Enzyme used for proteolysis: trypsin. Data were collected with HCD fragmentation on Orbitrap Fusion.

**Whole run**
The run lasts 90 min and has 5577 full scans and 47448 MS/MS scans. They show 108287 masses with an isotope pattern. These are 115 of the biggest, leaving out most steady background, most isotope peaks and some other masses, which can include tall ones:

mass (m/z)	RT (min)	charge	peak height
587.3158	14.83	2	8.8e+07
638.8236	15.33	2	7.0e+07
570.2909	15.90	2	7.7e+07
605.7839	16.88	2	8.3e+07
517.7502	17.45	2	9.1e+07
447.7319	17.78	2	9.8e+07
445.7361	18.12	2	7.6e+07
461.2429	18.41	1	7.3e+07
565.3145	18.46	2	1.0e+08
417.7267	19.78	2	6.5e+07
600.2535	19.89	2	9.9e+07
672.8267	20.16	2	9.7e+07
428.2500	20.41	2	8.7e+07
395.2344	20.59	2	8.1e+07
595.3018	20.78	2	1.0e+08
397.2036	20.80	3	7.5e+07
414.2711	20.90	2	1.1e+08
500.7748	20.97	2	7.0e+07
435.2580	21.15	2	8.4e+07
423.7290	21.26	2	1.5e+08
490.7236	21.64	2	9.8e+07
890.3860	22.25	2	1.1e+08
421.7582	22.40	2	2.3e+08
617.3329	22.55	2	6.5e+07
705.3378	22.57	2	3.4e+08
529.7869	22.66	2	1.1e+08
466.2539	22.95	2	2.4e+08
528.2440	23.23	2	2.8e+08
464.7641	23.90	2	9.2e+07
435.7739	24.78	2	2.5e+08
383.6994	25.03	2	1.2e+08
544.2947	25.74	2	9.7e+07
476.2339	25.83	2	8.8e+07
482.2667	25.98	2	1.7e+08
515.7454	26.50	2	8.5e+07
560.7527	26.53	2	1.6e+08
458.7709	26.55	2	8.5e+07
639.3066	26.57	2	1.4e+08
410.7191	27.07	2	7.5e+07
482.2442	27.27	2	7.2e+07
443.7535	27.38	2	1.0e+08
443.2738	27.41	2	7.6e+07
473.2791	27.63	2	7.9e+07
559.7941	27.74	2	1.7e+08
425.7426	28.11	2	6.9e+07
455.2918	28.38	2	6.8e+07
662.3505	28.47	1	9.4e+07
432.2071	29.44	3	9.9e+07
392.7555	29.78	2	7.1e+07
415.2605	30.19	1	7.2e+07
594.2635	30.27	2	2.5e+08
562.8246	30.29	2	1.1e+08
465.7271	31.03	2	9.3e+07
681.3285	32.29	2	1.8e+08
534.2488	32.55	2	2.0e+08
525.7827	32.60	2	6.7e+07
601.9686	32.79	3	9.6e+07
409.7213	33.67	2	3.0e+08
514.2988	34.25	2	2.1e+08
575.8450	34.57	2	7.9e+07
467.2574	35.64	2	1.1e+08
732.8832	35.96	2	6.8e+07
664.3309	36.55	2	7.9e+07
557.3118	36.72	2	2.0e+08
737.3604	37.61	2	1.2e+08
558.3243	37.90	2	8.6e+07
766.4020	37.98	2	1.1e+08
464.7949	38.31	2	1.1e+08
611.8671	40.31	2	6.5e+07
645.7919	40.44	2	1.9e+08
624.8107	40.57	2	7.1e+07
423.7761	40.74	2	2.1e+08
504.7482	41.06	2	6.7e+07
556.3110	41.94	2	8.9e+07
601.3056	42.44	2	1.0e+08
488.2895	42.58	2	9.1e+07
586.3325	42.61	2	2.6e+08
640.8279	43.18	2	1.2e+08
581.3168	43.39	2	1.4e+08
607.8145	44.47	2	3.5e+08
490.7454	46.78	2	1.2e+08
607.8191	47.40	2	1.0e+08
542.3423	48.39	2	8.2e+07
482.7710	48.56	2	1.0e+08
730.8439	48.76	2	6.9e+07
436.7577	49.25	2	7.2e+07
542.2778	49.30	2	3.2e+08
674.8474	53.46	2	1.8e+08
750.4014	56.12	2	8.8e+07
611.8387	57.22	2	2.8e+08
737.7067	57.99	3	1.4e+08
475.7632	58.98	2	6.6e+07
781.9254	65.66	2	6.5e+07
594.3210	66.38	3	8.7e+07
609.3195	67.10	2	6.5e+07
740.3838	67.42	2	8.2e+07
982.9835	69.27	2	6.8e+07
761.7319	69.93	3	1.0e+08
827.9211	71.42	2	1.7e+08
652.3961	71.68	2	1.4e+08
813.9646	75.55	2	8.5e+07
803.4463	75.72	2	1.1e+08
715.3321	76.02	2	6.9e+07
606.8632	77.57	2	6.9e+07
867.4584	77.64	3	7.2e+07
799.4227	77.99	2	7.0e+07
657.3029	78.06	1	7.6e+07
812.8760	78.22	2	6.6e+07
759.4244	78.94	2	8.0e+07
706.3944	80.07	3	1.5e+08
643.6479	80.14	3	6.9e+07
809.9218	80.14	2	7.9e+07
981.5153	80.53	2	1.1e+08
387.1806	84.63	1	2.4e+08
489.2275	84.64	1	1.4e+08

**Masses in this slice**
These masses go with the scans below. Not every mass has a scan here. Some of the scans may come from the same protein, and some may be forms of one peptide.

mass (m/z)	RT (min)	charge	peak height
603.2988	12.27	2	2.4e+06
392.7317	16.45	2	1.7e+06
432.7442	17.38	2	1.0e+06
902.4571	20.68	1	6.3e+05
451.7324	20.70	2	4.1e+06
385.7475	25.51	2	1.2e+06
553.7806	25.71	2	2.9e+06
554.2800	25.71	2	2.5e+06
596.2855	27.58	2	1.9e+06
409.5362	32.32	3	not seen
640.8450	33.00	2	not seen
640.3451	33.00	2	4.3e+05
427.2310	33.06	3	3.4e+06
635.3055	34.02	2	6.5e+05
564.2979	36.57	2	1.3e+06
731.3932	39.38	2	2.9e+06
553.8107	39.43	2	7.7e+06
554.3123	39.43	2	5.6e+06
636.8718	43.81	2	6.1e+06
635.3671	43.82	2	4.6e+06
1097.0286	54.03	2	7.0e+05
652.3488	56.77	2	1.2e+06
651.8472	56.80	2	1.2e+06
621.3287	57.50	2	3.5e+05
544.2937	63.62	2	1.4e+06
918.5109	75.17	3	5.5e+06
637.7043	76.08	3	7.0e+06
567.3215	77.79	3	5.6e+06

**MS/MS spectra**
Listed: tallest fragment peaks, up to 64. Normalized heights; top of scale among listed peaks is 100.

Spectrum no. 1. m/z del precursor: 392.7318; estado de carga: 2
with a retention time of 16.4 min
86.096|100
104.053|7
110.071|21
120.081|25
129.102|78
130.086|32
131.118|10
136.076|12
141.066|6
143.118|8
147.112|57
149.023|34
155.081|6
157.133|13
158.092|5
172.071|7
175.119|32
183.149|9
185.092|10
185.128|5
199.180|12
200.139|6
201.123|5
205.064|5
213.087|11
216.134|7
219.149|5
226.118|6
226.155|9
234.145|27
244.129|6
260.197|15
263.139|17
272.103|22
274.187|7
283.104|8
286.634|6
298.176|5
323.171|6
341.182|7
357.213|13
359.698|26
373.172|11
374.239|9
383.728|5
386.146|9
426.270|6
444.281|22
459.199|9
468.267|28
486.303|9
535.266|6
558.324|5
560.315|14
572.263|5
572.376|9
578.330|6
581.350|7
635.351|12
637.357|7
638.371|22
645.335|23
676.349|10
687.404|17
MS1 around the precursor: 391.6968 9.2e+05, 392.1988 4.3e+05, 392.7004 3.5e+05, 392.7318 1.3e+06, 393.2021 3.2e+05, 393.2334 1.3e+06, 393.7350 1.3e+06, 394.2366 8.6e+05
Best match: PDKPISK
Reliability: almost certain, 98%
Alternative assignments: n/a
Annotation:
m/z 86.096: immonium L/I
m/z 129.102: y1-H2O
m/z 130.086: y1-NH3
m/z 147.112: y1
m/z 185.092: a2
m/z 213.087: b2
m/z 216.134: y2-H2O
m/z 234.145: y2
m/z 298.176: internal PIS
m/z 323.171: b3-H2O
m/z 341.182: b3
m/z 383.728: prec-H2O++
m/z 426.270: y4-H2O
m/z 444.281: y4
m/z 572.376: y5
m/z 687.404: y6

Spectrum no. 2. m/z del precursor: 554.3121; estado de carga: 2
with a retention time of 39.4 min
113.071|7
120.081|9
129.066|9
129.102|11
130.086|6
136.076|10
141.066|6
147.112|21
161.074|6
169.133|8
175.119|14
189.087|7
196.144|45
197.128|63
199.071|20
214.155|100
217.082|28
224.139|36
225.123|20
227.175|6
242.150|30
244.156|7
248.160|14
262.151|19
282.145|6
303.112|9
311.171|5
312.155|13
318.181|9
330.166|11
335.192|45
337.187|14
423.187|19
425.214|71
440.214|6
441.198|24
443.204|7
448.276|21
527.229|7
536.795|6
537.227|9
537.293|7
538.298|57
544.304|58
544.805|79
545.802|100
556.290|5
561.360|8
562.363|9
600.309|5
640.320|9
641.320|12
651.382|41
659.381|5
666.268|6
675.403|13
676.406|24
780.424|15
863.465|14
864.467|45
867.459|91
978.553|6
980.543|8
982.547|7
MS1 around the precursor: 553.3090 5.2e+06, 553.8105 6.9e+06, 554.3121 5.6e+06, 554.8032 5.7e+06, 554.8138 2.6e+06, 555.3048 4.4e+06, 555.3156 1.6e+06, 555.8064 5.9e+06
Best match: QLGMNIISTK picked at isotope +3
Reliability: almost certain, 99%
Alternative assignments: n/a
Annotation:
m/z 129.102: y1-H2O
m/z 130.086: y1-NH3
m/z 147.112: y1
m/z 214.155: a2
m/z 224.139: b2-H2O
m/z 225.123: b2-NH3
m/z 242.150: b2
m/z 248.160: y2
m/z 282.145: b3-NH3
m/z 303.112: internal GMN
m/z 335.192: y3
m/z 448.276: y4
m/z 527.229: b5-NH3
m/z 561.360: y5
m/z 562.363: y5 M+1
m/z 675.403: y6
m/z 676.406: y6 M+1
m/z 863.465: y8
m/z 864.467: y8 M+1

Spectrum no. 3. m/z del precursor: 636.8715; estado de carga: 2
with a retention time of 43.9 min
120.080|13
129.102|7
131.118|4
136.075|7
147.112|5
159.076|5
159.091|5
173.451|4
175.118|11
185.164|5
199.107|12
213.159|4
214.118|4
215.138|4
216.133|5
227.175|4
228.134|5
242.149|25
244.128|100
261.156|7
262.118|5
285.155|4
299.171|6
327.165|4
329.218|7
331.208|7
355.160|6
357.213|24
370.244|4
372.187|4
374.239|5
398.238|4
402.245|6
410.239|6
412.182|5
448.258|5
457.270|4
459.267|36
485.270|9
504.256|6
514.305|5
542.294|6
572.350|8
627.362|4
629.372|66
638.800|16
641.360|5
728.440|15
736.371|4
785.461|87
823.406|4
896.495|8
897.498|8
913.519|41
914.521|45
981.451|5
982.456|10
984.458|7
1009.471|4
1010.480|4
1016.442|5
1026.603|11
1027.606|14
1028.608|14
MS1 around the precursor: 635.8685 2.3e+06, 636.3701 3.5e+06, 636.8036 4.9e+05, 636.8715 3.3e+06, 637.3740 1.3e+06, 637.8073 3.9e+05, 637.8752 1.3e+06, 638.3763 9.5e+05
Best match: SGVLQGVGIGAGVR picked at isotope +3
Reliability: almost certain, 99%
Alternative assignments: n/a
Annotation:
m/z 175.118: y1
m/z 185.164: internal VL-CO
m/z 213.159: internal VL
m/z 214.118: internal GVG
m/z 216.133: a3
m/z 228.134: internal GIG
m/z 242.149: internal LQ
m/z 244.128: b3
m/z 285.155: internal QGV
m/z 299.171: internal LQG
m/z 329.218: a4
m/z 331.208: y3
m/z 357.213: b4
m/z 398.238: internal GVLQ
m/z 402.245: y4
m/z 459.267: y5
m/z 485.270: b5
m/z 542.294: b6
m/z 572.350: y6
m/z 629.372: y7
m/z 641.360: b7
m/z 728.440: y8
m/z 785.461: y9
m/z 896.495: y10-NH3
m/z 897.498: y10-NH3 M+1
m/z 913.519: y10
m/z 914.521: y10 M+1
m/z 1026.603: y11
m/z 1027.606: y11 M+1
m/z 1028.608: y11 M+2

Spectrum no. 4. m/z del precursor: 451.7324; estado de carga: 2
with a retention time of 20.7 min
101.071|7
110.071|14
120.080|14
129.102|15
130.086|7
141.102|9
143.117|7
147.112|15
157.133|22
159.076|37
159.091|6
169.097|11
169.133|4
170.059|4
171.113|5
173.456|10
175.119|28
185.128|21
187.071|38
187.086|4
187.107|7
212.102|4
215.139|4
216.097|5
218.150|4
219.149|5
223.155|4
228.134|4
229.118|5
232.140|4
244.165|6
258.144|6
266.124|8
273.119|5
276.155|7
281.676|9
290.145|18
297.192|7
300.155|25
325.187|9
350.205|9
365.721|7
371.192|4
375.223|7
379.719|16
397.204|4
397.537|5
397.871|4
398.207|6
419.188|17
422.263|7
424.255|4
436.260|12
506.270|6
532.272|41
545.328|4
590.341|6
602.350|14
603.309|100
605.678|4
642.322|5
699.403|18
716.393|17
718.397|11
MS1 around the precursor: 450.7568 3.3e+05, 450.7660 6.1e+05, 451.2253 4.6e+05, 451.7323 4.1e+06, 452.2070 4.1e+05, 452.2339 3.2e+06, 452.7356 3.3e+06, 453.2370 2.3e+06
Best match: DAIALEDR
Reliability: almost certain, 99%
Alternative assignments: n/a
Annotation:
m/z 157.133: internal AI-CO
m/z 159.076: a2
m/z 175.119: y1
m/z 185.128: internal AI
m/z 187.071: b2
m/z 273.119: y2-NH3
m/z 290.145: y2
m/z 300.155: b3
m/z 371.192: b4
m/z 419.188: y3
m/z 532.272: y4
m/z 603.309: y5
m/z 716.393: y6

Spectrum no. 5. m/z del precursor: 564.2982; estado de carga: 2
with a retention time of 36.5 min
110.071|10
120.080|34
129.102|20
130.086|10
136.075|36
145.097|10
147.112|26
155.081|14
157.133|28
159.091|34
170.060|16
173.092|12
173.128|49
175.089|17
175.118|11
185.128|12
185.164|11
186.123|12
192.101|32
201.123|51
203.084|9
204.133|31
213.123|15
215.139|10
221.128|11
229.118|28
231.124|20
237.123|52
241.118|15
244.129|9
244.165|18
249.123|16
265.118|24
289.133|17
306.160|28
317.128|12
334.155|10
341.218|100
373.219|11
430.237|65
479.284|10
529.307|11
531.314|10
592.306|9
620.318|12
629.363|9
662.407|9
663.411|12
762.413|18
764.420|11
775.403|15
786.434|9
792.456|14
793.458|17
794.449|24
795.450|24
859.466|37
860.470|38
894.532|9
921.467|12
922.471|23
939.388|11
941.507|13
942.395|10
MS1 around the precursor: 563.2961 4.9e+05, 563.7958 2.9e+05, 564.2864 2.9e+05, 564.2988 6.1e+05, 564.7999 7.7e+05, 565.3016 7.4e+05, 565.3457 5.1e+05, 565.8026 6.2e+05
Best match: WFEQPVPPK
Reliability: almost certain, 99%
Alternative assignments: n/a
Annotation:
m/z 120.080: immonium F
m/z 129.102: y1-H2O
m/z 130.086: y1-NH3
m/z 147.112: y1
m/z 159.091: immonium W
m/z 244.165: y2
m/z 306.160: a2
m/z 334.155: b2
m/z 341.218: y3
m/z 941.507: y8

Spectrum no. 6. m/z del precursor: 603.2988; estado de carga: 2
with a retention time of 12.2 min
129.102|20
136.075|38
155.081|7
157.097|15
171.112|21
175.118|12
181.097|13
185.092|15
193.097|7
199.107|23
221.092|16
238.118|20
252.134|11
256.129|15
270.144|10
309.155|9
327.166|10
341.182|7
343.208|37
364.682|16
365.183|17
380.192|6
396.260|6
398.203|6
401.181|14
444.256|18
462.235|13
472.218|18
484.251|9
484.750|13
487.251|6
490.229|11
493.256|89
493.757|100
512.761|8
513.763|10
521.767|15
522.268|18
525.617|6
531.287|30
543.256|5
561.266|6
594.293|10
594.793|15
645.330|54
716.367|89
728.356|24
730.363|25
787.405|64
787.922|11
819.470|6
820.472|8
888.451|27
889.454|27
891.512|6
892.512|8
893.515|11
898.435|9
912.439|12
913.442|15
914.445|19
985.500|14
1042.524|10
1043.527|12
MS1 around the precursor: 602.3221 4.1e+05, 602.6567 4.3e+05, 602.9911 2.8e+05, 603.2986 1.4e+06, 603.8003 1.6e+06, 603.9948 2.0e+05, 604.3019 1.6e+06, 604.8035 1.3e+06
Best match: YGPTAANSTPAR
Reliability: almost certain, 99%
Alternative assignments: n/a
Annotation:
m/z 136.075: immonium Y
m/z 155.081: internal GP
m/z 171.112: internal PT-CO
m/z 175.118: y1
m/z 181.097: internal PT-H2O
m/z 193.097: a2
m/z 199.107: internal PT
m/z 221.092: b2
m/z 238.118: internal GPT-H2O
m/z 252.134: internal PTA-H2O
m/z 256.129: internal GPT
m/z 270.144: internal PTA
m/z 327.166: internal GPTA
m/z 341.182: internal PTAA
m/z 343.208: y3
m/z 401.181: b4-H2O
m/z 444.256: y4
m/z 462.235: a5
m/z 472.218: b5-H2O
m/z 484.251: y10-H2O++
m/z 490.229: b5
m/z 493.256: y10++
m/z 493.757: y10++ M+1
m/z 512.761: y11-H2O++
m/z 521.767: y11++
m/z 522.268: y11++ M+1
m/z 531.287: y5
m/z 543.256: b6-H2O
m/z 561.266: b6
m/z 594.293: prec-H2O++
m/z 645.330: y6
m/z 716.367: y7
m/z 787.405: y8
m/z 888.451: y9
m/z 889.454: y9 M+1
m/z 985.500: y10
m/z 1042.524: y11
m/z 1043.527: y11 M+1

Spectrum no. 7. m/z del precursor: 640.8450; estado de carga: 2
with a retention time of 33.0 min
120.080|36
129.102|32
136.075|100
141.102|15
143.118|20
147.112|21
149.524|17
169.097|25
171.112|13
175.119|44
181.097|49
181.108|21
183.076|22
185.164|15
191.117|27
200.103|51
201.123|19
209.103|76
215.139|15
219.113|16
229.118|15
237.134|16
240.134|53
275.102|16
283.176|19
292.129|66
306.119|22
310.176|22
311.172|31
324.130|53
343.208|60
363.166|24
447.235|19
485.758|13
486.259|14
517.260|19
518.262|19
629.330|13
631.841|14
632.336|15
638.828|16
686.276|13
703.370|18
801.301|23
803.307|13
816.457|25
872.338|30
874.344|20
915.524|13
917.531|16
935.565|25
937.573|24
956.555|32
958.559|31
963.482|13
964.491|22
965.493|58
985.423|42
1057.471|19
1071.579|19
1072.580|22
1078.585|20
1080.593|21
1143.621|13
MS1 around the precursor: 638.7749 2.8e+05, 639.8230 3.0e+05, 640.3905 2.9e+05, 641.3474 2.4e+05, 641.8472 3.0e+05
Best match: HADPLSLVHYK picked at isotope +1
Reliability: almost certain, 99%
Alternative assignments: n/a
Annotation:
m/z 129.102: y1-H2O
m/z 136.075: immonium Y
m/z 147.112: y1
m/z 181.108: a2
m/z 209.103: b2
m/z 306.119: b3-H2O
m/z 310.176: y2
m/z 324.130: b3
m/z 447.235: y3
m/z 485.758: b9++
m/z 486.259: b9++ M+1
m/z 956.555: y8
m/z 1071.579: y9
m/z 1072.580: y9 M+1

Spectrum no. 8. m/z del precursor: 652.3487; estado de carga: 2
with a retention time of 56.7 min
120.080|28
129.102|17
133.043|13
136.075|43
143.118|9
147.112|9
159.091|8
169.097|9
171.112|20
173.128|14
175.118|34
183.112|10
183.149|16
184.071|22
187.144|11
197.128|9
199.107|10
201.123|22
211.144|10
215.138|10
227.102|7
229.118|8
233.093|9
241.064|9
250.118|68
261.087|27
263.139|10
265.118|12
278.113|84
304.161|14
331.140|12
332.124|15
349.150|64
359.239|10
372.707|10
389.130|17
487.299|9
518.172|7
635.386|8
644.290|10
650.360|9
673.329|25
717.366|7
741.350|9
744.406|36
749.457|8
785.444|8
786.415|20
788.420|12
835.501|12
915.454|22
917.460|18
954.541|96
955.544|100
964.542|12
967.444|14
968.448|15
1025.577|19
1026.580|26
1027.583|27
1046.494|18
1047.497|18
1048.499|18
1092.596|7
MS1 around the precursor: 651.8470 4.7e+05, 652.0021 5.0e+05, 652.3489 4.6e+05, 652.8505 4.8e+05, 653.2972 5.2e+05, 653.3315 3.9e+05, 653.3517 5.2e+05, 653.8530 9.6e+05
Best match: NYAPLPVMLER picked at isotope +1
Reliability: almost certain, 99%
Alternative assignments: n/a
Annotation:
m/z 136.075: immonium Y
m/z 169.097: internal AP
m/z 175.118: y1
m/z 183.149: internal PL-CO
m/z 197.128: internal PV
m/z 211.144: internal PL
m/z 250.118: a2
m/z 261.087: b2-NH3
m/z 278.113: b2
m/z 304.161: y2
m/z 331.140: b3-H2O
m/z 332.124: b3-NH3
m/z 349.150: b3
m/z 372.707: y6++
m/z 744.406: y6
m/z 954.541: y8
m/z 955.544: y8 M+1
m/z 1025.577: y9
m/z 1026.580: y9 M+1
m/z 1027.583: y9 M+2

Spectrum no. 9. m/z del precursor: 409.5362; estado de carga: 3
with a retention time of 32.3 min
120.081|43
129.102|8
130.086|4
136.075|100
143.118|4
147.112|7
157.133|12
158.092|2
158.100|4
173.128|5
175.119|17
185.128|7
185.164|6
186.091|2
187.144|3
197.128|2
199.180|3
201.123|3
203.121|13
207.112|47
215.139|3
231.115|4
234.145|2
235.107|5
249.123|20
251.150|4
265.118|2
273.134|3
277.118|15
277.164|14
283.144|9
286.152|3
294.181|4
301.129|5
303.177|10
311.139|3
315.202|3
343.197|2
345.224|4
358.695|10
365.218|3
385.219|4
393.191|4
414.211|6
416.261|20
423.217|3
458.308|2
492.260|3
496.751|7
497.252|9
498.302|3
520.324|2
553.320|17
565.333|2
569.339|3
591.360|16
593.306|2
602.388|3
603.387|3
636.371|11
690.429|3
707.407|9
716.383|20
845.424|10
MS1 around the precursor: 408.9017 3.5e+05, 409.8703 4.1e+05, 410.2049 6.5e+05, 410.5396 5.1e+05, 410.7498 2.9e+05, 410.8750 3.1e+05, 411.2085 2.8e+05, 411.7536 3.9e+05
Best match: AYFEYHLQR
Reliability: almost certain, 99%
Alternative assignments: n/a
Annotation:
m/z 120.081: immonium F
m/z 136.075: immonium Y
m/z 158.092: y1-NH3
m/z 175.119: y1
m/z 207.112: a2
m/z 235.107: b2
m/z 249.123: internal FE-CO
m/z 251.150: internal HL
m/z 273.134: internal YH-CO
m/z 277.118: internal FE
m/z 277.164: y4++
m/z 283.144: internal YF-CO
m/z 286.152: y2-NH3
m/z 301.129: internal YH
m/z 303.177: y2
m/z 311.139: internal YF
m/z 358.695: y5++
m/z 414.211: y6-H2O++
m/z 416.261: y3
m/z 423.217: y6++
m/z 496.751: y7++
m/z 497.252: y7++ M+1
m/z 553.320: y4
m/z 716.383: y5
m/z 845.424: y6

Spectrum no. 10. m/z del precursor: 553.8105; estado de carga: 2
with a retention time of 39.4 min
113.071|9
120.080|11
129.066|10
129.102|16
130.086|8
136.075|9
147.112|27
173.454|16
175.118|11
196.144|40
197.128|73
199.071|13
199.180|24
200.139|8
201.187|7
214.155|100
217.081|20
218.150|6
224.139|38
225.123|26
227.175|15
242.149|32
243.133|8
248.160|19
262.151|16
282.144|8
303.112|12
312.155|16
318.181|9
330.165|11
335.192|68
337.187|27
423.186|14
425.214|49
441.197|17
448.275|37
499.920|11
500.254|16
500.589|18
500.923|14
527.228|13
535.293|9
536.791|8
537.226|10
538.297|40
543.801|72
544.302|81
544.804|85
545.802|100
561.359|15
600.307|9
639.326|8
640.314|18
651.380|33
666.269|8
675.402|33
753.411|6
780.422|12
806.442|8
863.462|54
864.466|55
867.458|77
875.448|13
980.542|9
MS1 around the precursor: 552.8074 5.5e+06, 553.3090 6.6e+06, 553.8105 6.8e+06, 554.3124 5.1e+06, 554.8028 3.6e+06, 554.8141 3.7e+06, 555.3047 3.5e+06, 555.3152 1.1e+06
Best match: QLGMNIISTK picked at isotope +2
Reliability: almost certain, 99%
Alternative assignments: n/a
Annotation:
m/z 129.102: y1-H2O
m/z 130.086: y1-NH3
m/z 147.112: y1
m/z 199.180: internal II-CO
m/z 214.155: a2
m/z 224.139: b2-H2O
m/z 225.123: b2-NH3
m/z 227.175: internal II
m/z 242.149: b2
m/z 248.160: y2
m/z 282.144: b3-NH3
m/z 303.112: internal GMN
m/z 335.192: y3
m/z 448.275: y4
m/z 527.228: b5-NH3
m/z 543.801: prec-H2O++
m/z 544.302: prec-H2O++ M+1
m/z 544.804: prec-H2O++ M+2
m/z 561.359: y5
m/z 639.326: b6-H2O
m/z 640.314: b6-NH3
m/z 675.402: y6
m/z 806.442: y7
m/z 863.462: y8
m/z 864.466: y8 M+1

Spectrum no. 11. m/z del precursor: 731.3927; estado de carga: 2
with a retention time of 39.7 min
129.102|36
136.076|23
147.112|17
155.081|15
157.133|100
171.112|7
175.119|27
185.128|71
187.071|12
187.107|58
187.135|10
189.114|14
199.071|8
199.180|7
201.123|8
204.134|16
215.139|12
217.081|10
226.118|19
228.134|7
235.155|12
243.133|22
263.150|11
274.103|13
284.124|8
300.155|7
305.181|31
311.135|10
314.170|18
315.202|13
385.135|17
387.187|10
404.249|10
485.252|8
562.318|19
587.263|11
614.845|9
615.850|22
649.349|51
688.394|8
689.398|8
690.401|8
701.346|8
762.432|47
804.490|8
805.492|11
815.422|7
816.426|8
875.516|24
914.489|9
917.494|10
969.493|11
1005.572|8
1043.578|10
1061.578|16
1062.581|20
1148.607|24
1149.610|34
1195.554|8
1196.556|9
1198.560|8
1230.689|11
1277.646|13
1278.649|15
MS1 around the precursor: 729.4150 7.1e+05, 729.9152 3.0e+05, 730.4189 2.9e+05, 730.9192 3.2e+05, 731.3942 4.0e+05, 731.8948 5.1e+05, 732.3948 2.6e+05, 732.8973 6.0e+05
Best match: ALESGEIISGTVTGK
Reliability: almost certain, 99%
Alternative assignments: n/a
Annotation:
m/z 129.102: y1-H2O
m/z 147.112: y1
m/z 157.133: a2
m/z 185.128: b2
m/z 187.071: internal GE
m/z 187.107: y2-NH3
m/z 199.071: internal ES-H2O
m/z 201.123: internal IS
m/z 204.134: y2
m/z 215.139: internal LE-CO
m/z 217.081: internal ES
m/z 243.133: internal LE
m/z 274.103: internal ESG
m/z 300.155: internal GEI
m/z 305.181: y3
m/z 314.170: b3
m/z 387.187: internal LESG
m/z 404.249: y4
m/z 562.318: y6
m/z 587.263: b6
m/z 649.349: y7
m/z 762.432: y8
m/z 875.516: y9
m/z 1043.578: y11-H2O
m/z 1061.578: y11
m/z 1062.581: y11 M+1
m/z 1148.607: y12
m/z 1277.646: y13
m/z 1278.649: y13 M+1

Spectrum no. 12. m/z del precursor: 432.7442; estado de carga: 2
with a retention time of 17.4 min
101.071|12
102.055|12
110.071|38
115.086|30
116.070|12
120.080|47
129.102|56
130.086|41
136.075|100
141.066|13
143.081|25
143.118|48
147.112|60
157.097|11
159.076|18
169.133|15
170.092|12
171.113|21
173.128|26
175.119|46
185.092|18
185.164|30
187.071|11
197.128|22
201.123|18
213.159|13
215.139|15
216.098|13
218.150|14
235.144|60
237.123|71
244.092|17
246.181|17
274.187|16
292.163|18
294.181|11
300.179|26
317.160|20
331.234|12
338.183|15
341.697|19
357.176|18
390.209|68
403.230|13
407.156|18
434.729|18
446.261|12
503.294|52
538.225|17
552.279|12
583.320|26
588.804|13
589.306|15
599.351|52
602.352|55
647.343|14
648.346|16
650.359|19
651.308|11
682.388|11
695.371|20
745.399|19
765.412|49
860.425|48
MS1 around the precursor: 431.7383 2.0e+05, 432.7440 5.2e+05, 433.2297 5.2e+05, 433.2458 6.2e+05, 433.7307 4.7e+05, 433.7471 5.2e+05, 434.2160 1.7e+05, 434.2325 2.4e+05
Best match: VYENIVK
Reliability: highly likely, 95%
Alternative assignments: n/a
Annotation:
m/z 102.055: immonium E
m/z 129.102: y1-H2O
m/z 130.086: y1-NH3
m/z 136.075: immonium Y
m/z 147.112: y1
m/z 235.144: a2
m/z 246.181: y2
m/z 357.176: internal ENI
m/z 407.156: internal YEN
m/z 602.352: y5
m/z 765.412: y6

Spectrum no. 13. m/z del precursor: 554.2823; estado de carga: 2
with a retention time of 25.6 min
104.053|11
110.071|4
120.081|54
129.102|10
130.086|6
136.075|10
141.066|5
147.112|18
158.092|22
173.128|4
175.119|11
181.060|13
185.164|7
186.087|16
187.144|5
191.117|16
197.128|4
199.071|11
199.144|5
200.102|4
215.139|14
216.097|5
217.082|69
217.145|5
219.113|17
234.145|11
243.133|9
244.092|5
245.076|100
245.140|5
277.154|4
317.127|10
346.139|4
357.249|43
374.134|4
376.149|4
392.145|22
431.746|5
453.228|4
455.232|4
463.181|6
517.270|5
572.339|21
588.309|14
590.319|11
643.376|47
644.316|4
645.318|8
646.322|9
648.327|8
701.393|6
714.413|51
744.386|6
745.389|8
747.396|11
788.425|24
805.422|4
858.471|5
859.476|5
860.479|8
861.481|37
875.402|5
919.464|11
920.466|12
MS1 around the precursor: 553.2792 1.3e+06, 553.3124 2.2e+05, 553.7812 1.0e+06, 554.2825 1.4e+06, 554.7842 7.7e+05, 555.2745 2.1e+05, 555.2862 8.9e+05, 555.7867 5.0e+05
Best match: DEFAASQPLK picked at isotope +2
Reliability: almost certain, 99%
Alternative assignments: n/a
Annotation:
m/z 120.081: immonium F
m/z 129.102: y1-H2O
m/z 130.086: y1-NH3
m/z 147.112: y1
m/z 191.117: internal FA-CO
m/z 216.097: internal SQ
m/z 217.082: a2
m/z 219.113: internal FA
m/z 245.076: b2
m/z 357.249: y3
m/z 374.134: b3-H2O
m/z 392.145: b3
m/z 463.181: b4
m/z 572.339: y5
m/z 643.376: y6
m/z 714.413: y7
m/z 861.481: y8

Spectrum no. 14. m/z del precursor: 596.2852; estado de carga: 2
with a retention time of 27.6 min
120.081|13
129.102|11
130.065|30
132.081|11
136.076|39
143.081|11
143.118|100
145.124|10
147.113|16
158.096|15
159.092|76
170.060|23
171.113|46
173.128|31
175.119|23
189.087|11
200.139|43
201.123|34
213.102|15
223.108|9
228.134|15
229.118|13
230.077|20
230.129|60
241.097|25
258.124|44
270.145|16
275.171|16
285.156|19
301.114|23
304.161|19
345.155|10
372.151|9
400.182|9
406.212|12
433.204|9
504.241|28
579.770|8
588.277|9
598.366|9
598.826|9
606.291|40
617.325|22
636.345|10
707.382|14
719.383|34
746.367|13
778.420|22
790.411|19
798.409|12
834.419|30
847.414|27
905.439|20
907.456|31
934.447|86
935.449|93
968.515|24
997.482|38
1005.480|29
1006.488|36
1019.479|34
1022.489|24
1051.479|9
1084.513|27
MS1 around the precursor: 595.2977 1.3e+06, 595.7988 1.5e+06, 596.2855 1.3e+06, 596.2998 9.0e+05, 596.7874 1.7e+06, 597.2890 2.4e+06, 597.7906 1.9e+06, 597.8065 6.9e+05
Best match: WASTELAEER
Reliability: almost certain, 99%
Alternative assignments: n/a
Annotation:
m/z 159.092: immonium W
m/z 175.119: y1
m/z 230.129: a2
m/z 258.124: b2
m/z 304.161: y2
m/z 345.155: b3
m/z 433.204: y3
m/z 504.241: y4
m/z 617.325: y5
m/z 746.367: y6
m/z 847.414: y7
m/z 934.447: y8
m/z 935.449: y8 M+1
m/z 1005.480: y9
m/z 1006.488: y9 M+1

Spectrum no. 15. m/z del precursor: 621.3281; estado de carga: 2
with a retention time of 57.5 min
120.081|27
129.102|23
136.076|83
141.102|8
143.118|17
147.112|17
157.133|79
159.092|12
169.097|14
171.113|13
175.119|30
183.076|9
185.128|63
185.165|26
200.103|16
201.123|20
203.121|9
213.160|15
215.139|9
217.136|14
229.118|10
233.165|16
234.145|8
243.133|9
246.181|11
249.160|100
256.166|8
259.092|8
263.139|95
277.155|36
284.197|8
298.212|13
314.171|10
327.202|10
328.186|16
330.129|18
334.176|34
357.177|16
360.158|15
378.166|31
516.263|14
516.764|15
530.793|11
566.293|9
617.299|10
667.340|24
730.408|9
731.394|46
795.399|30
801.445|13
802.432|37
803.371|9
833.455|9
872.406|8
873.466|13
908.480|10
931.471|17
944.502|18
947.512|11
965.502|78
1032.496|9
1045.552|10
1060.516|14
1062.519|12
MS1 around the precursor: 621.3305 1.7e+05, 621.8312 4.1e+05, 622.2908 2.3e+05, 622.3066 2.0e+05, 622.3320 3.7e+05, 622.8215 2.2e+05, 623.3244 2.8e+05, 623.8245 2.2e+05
Best match: YLGLQTLYDR
Reliability: almost certain, 99%
Alternative assignments: n/a
Annotation:
m/z 136.076: immonium Y
m/z 175.119: y1
m/z 249.160: a2
m/z 277.155: b2
m/z 284.197: internal LGL
m/z 334.176: b3
m/z 530.793: y9-H2O++
m/z 566.293: y4
m/z 667.340: y5
m/z 795.399: y6
m/z 908.480: y7
m/z 965.502: y8

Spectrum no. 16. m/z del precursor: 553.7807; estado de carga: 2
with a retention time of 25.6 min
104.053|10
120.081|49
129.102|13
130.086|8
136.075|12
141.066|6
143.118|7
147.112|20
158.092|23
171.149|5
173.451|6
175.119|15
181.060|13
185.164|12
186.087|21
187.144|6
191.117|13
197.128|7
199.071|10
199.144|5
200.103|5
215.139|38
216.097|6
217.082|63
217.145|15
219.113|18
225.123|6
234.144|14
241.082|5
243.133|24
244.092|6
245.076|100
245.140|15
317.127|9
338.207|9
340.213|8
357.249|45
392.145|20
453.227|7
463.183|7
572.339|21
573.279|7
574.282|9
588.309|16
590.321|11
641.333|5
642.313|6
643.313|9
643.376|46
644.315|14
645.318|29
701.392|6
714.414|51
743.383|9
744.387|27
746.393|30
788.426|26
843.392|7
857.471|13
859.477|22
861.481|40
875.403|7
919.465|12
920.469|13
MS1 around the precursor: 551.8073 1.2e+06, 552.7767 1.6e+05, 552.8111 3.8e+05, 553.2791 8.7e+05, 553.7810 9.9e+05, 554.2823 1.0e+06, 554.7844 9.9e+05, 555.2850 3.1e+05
Best match: DEFAASQPLK picked at isotope +1
Reliability: almost certain, 99%
Alternative assignments: n/a
Annotation:
m/z 120.081: immonium F
m/z 129.102: y1-H2O
m/z 130.086: y1-NH3
m/z 147.112: y1
m/z 191.117: internal FA-CO
m/z 216.097: internal SQ
m/z 217.082: a2
m/z 219.113: internal FA
m/z 245.076: b2
m/z 357.249: y3
m/z 392.145: b3
m/z 463.183: b4
m/z 572.339: y5
m/z 643.376: y6
m/z 714.414: y7
m/z 861.481: y8

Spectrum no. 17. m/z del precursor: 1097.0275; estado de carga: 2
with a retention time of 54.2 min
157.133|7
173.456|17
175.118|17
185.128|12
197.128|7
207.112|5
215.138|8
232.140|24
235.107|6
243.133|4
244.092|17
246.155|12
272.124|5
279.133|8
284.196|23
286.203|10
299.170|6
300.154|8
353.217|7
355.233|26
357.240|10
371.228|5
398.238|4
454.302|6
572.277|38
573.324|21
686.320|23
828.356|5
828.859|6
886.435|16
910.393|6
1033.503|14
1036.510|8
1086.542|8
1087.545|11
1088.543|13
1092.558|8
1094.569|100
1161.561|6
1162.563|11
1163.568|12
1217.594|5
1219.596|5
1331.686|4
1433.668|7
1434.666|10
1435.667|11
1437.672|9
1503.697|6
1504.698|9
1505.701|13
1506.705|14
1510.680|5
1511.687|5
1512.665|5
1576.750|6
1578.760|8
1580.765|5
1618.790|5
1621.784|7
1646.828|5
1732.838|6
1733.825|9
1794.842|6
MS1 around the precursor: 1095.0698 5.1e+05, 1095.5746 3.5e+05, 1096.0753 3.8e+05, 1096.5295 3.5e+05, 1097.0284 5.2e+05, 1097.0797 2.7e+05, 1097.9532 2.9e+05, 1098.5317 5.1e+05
Best match: EIGVDTGGSNVQFSINPEDGR picked at isotope +2
Reliability: about even, 55%
Alternative assignments: n/a
Annotation:
m/z 175.118: y1
m/z 215.138: a2
m/z 232.140: y2
m/z 243.133: b2
m/z 300.154: b3
m/z 1162.563: y10
m/z 1163.568: y10 M+1
m/z 1504.698: b15
m/z 1505.701: b15 M+1
m/z 1506.705: b15 M+2
m/z 1576.750: y15
m/z 1618.790: b16

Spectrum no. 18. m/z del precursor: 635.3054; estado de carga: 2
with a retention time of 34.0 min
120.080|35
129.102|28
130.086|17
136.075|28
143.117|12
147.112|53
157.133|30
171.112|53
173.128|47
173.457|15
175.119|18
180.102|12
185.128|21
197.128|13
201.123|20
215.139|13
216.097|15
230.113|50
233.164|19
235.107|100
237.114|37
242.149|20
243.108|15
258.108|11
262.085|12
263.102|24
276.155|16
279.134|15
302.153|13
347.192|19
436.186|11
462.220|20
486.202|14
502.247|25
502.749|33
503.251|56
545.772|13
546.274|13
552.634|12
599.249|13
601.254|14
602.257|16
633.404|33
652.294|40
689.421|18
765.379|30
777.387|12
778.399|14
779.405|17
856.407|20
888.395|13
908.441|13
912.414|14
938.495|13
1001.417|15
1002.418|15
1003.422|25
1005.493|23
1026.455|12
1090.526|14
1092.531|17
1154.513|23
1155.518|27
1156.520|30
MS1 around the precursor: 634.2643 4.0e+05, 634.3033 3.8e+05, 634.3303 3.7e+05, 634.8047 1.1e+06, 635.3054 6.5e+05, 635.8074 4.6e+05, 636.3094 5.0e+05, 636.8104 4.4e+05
Best match: LGADADSANPGGPK
Reliability: about even, 50%
Alternative assignments: n/a
Annotation:
m/z 129.102: y1-H2O
m/z 130.086: y1-NH3
m/z 143.117: a2
m/z 147.112: y1
m/z 171.112: b2
m/z 242.149: b3
m/z 1026.455: b12
m/z 1156.520: y13

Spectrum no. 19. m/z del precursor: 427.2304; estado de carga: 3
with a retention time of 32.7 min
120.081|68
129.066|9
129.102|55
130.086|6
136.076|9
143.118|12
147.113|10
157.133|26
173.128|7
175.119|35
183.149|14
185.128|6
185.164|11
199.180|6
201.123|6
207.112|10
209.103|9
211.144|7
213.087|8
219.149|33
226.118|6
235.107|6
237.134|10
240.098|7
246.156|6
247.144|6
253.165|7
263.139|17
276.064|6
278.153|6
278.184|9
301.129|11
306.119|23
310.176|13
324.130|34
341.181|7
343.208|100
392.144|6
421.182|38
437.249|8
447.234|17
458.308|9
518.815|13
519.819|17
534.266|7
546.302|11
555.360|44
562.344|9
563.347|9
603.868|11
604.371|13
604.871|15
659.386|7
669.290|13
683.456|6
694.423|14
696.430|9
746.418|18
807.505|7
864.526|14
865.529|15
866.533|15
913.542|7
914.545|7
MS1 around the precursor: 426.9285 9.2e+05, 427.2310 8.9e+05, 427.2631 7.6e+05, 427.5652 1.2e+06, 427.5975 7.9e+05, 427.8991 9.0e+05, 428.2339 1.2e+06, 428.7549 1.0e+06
Best match: HADPLSLVHYK
Reliability: almost certain, 99%
Alternative assignments: n/a
Annotation:
m/z 129.102: y1-H2O
m/z 130.086: y1-NH3
m/z 136.076: immonium Y
m/z 147.113: y1
m/z 209.103: b2
m/z 306.119: b3-H2O
m/z 310.176: y2
m/z 324.130: b3
m/z 421.182: b4
m/z 437.249: internal SLVH
m/z 447.234: y3
m/z 534.266: b5
m/z 546.302: y4
m/z 659.386: y5
m/z 746.418: y6

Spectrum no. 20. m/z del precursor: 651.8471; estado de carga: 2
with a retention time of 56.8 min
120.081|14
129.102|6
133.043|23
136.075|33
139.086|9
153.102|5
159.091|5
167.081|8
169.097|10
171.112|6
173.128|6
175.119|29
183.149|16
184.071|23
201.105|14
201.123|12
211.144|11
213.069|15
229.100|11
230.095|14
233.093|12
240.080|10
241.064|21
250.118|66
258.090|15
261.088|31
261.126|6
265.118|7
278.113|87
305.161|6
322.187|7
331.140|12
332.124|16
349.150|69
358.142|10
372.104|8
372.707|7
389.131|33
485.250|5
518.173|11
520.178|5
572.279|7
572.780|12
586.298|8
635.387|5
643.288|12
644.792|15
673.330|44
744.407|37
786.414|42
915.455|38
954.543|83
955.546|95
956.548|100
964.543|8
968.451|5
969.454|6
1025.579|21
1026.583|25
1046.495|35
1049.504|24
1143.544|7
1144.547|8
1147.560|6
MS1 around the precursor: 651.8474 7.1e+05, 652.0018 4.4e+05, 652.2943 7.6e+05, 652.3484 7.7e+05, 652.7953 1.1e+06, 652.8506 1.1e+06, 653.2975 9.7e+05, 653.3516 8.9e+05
Best match: NYAPLPVMLER
Reliability: highly likely, 90%
Alternative assignments: n/a
Annotation:
m/z 136.075: immonium Y
m/z 175.119: y1
m/z 250.118: a2
m/z 261.088: b2-NH3
m/z 278.113: b2
m/z 331.140: b3-H2O
m/z 332.124: b3-NH3
m/z 349.150: b3
m/z 372.707: y6++
m/z 744.407: y6
m/z 954.543: y8
m/z 955.546: y8 M+1
m/z 956.548: y8 M+2
m/z 1025.579: y9
m/z 1026.583: y9 M+1
Probably co-isolated: C[+57.0215]PMELSTYFR [z=2] - b2 258.090, y2 322.187, b3 389.131, y3 485.250, b4 518.173, y4 586.298, y5 673.330, y6 786.414, y7 915.455, y8 1046.495, y9 1143.544

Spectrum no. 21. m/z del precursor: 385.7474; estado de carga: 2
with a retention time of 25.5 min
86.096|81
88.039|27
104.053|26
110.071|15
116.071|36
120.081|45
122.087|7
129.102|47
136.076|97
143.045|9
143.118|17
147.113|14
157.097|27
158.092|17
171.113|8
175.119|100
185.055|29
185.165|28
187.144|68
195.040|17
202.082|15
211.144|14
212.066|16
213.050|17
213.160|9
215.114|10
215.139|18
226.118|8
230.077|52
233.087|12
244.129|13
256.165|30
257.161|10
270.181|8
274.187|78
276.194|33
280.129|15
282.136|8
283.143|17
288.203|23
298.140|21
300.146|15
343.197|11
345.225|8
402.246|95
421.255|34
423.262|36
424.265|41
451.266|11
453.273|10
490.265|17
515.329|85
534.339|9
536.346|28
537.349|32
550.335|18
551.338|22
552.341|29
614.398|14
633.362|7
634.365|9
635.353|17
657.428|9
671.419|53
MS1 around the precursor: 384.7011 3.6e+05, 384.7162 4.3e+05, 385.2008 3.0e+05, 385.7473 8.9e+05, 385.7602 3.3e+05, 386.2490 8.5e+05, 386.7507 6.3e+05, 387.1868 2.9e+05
Best match: VGVILGGR
Reliability: almost certain, 98%
Alternative assignments: n/a
Annotation:
m/z 86.096: immonium L/I
m/z 129.102: a2
m/z 157.097: b2
m/z 158.092: y1-NH3
m/z 175.119: y1
m/z 215.114: y2-NH3
m/z 256.165: b3
m/z 270.181: internal GVI
m/z 402.246: y4
m/z 515.329: y5
m/z 614.398: y6
m/z 671.419: y7

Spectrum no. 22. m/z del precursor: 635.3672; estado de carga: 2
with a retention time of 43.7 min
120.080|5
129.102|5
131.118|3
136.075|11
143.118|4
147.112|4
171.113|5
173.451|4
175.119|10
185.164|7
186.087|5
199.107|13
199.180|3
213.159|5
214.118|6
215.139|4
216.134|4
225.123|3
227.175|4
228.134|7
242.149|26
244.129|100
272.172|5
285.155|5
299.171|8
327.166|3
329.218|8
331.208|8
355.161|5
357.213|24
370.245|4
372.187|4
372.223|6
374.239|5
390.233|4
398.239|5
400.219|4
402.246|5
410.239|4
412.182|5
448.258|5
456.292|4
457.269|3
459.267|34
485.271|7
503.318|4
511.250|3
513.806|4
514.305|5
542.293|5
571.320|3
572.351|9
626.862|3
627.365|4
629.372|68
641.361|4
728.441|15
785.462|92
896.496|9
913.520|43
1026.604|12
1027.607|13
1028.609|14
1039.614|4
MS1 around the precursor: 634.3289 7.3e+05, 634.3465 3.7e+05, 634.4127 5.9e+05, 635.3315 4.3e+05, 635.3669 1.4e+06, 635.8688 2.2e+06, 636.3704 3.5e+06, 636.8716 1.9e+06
Best match: SGVLQGVGIGAGVR
Reliability: almost certain, 99%
Alternative assignments: n/a
Annotation:
m/z 143.118: internal GI-CO
m/z 171.113: internal GI
m/z 175.119: y1
m/z 185.164: internal VL-CO
m/z 186.087: internal QG
m/z 213.159: internal VL
m/z 214.118: internal GVG
m/z 216.134: a3
m/z 228.134: internal GIG
m/z 242.149: internal LQ
m/z 244.129: b3
m/z 285.155: internal QGV
m/z 299.171: internal LQG
m/z 329.218: a4
m/z 331.208: y3
m/z 357.213: b4
m/z 398.239: internal GVLQ
m/z 402.246: y4
m/z 459.267: y5
m/z 485.271: b5
m/z 513.806: y11++
m/z 542.293: b6
m/z 572.351: y6
m/z 629.372: y7
m/z 641.361: b7
m/z 728.441: y8
m/z 785.462: y9
m/z 896.496: y10-NH3
m/z 913.520: y10
m/z 1026.604: y11
m/z 1027.607: y11 M+1
m/z 1028.609: y11 M+2

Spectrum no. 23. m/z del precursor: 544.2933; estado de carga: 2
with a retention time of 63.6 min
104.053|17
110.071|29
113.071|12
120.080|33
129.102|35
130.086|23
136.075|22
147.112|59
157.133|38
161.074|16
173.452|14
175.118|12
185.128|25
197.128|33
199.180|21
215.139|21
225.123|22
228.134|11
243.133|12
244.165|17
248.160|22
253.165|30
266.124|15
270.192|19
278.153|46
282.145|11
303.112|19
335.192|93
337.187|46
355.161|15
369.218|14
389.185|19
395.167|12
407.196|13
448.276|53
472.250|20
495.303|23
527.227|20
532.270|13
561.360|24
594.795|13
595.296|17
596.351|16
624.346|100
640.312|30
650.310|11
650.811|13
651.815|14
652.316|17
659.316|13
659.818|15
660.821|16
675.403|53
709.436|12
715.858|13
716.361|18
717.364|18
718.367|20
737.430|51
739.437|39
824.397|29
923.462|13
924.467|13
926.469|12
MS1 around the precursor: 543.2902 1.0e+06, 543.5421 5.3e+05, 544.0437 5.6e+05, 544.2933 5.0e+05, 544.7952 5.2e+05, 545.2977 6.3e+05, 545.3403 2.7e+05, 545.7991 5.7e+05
Best match: [-17.0265]-QLGMNIISTK
Reliability: almost certain, 99%
Alternative assignments: n/a
Annotation:
m/z 104.053: immonium M
m/z 129.102: y1-H2O
m/z 130.086: y1-NH3
m/z 147.112: y1
m/z 197.128: a2
m/z 225.123: b2
m/z 248.160: y2
m/z 282.145: b3
m/z 303.112: internal GMN
m/z 335.192: y3
m/z 448.276: y4
m/z 527.227: b5
m/z 561.360: y5
m/z 640.312: b6
m/z 675.403: y6
m/z 923.462: b9-H2O
m/z 924.467: b9-H2O M+1

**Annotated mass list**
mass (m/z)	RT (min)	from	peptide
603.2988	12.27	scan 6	YGPTAANSTPAR
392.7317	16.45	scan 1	PDKPISK
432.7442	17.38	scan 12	VYENIVK
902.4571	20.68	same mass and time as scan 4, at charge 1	DAIALEDR
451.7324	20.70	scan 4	DAIALEDR
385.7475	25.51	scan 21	VGVILGGR
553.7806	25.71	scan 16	DEFAASQPLK picked at isotope +1
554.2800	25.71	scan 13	DEFAASQPLK picked at isotope +2
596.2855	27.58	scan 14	WASTELAEER
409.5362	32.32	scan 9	AYFEYHLQR
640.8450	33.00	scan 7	HADPLSLVHYK picked at isotope +1
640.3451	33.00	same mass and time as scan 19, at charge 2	HADPLSLVHYK
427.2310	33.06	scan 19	HADPLSLVHYK
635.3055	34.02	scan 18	LGADADSANPGGPK (uncertain)
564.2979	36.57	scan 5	WFEQPVPPK
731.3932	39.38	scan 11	ALESGEIISGTVTGK
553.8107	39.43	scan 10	QLGMNIISTK picked at isotope +2
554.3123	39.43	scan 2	QLGMNIISTK picked at isotope +3
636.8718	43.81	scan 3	SGVLQGVGIGAGVR picked at isotope +3
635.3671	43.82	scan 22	SGVLQGVGIGAGVR
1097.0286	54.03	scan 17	EIGVDTGGSNVQFSINPEDGR picked at isotope +2 (uncertain)
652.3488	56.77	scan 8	NYAPLPVMLER picked at isotope +1
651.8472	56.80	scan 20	NYAPLPVMLER
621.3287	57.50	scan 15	YLGLQTLYDR
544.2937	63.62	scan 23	[-17.0265]-QLGMNIISTK
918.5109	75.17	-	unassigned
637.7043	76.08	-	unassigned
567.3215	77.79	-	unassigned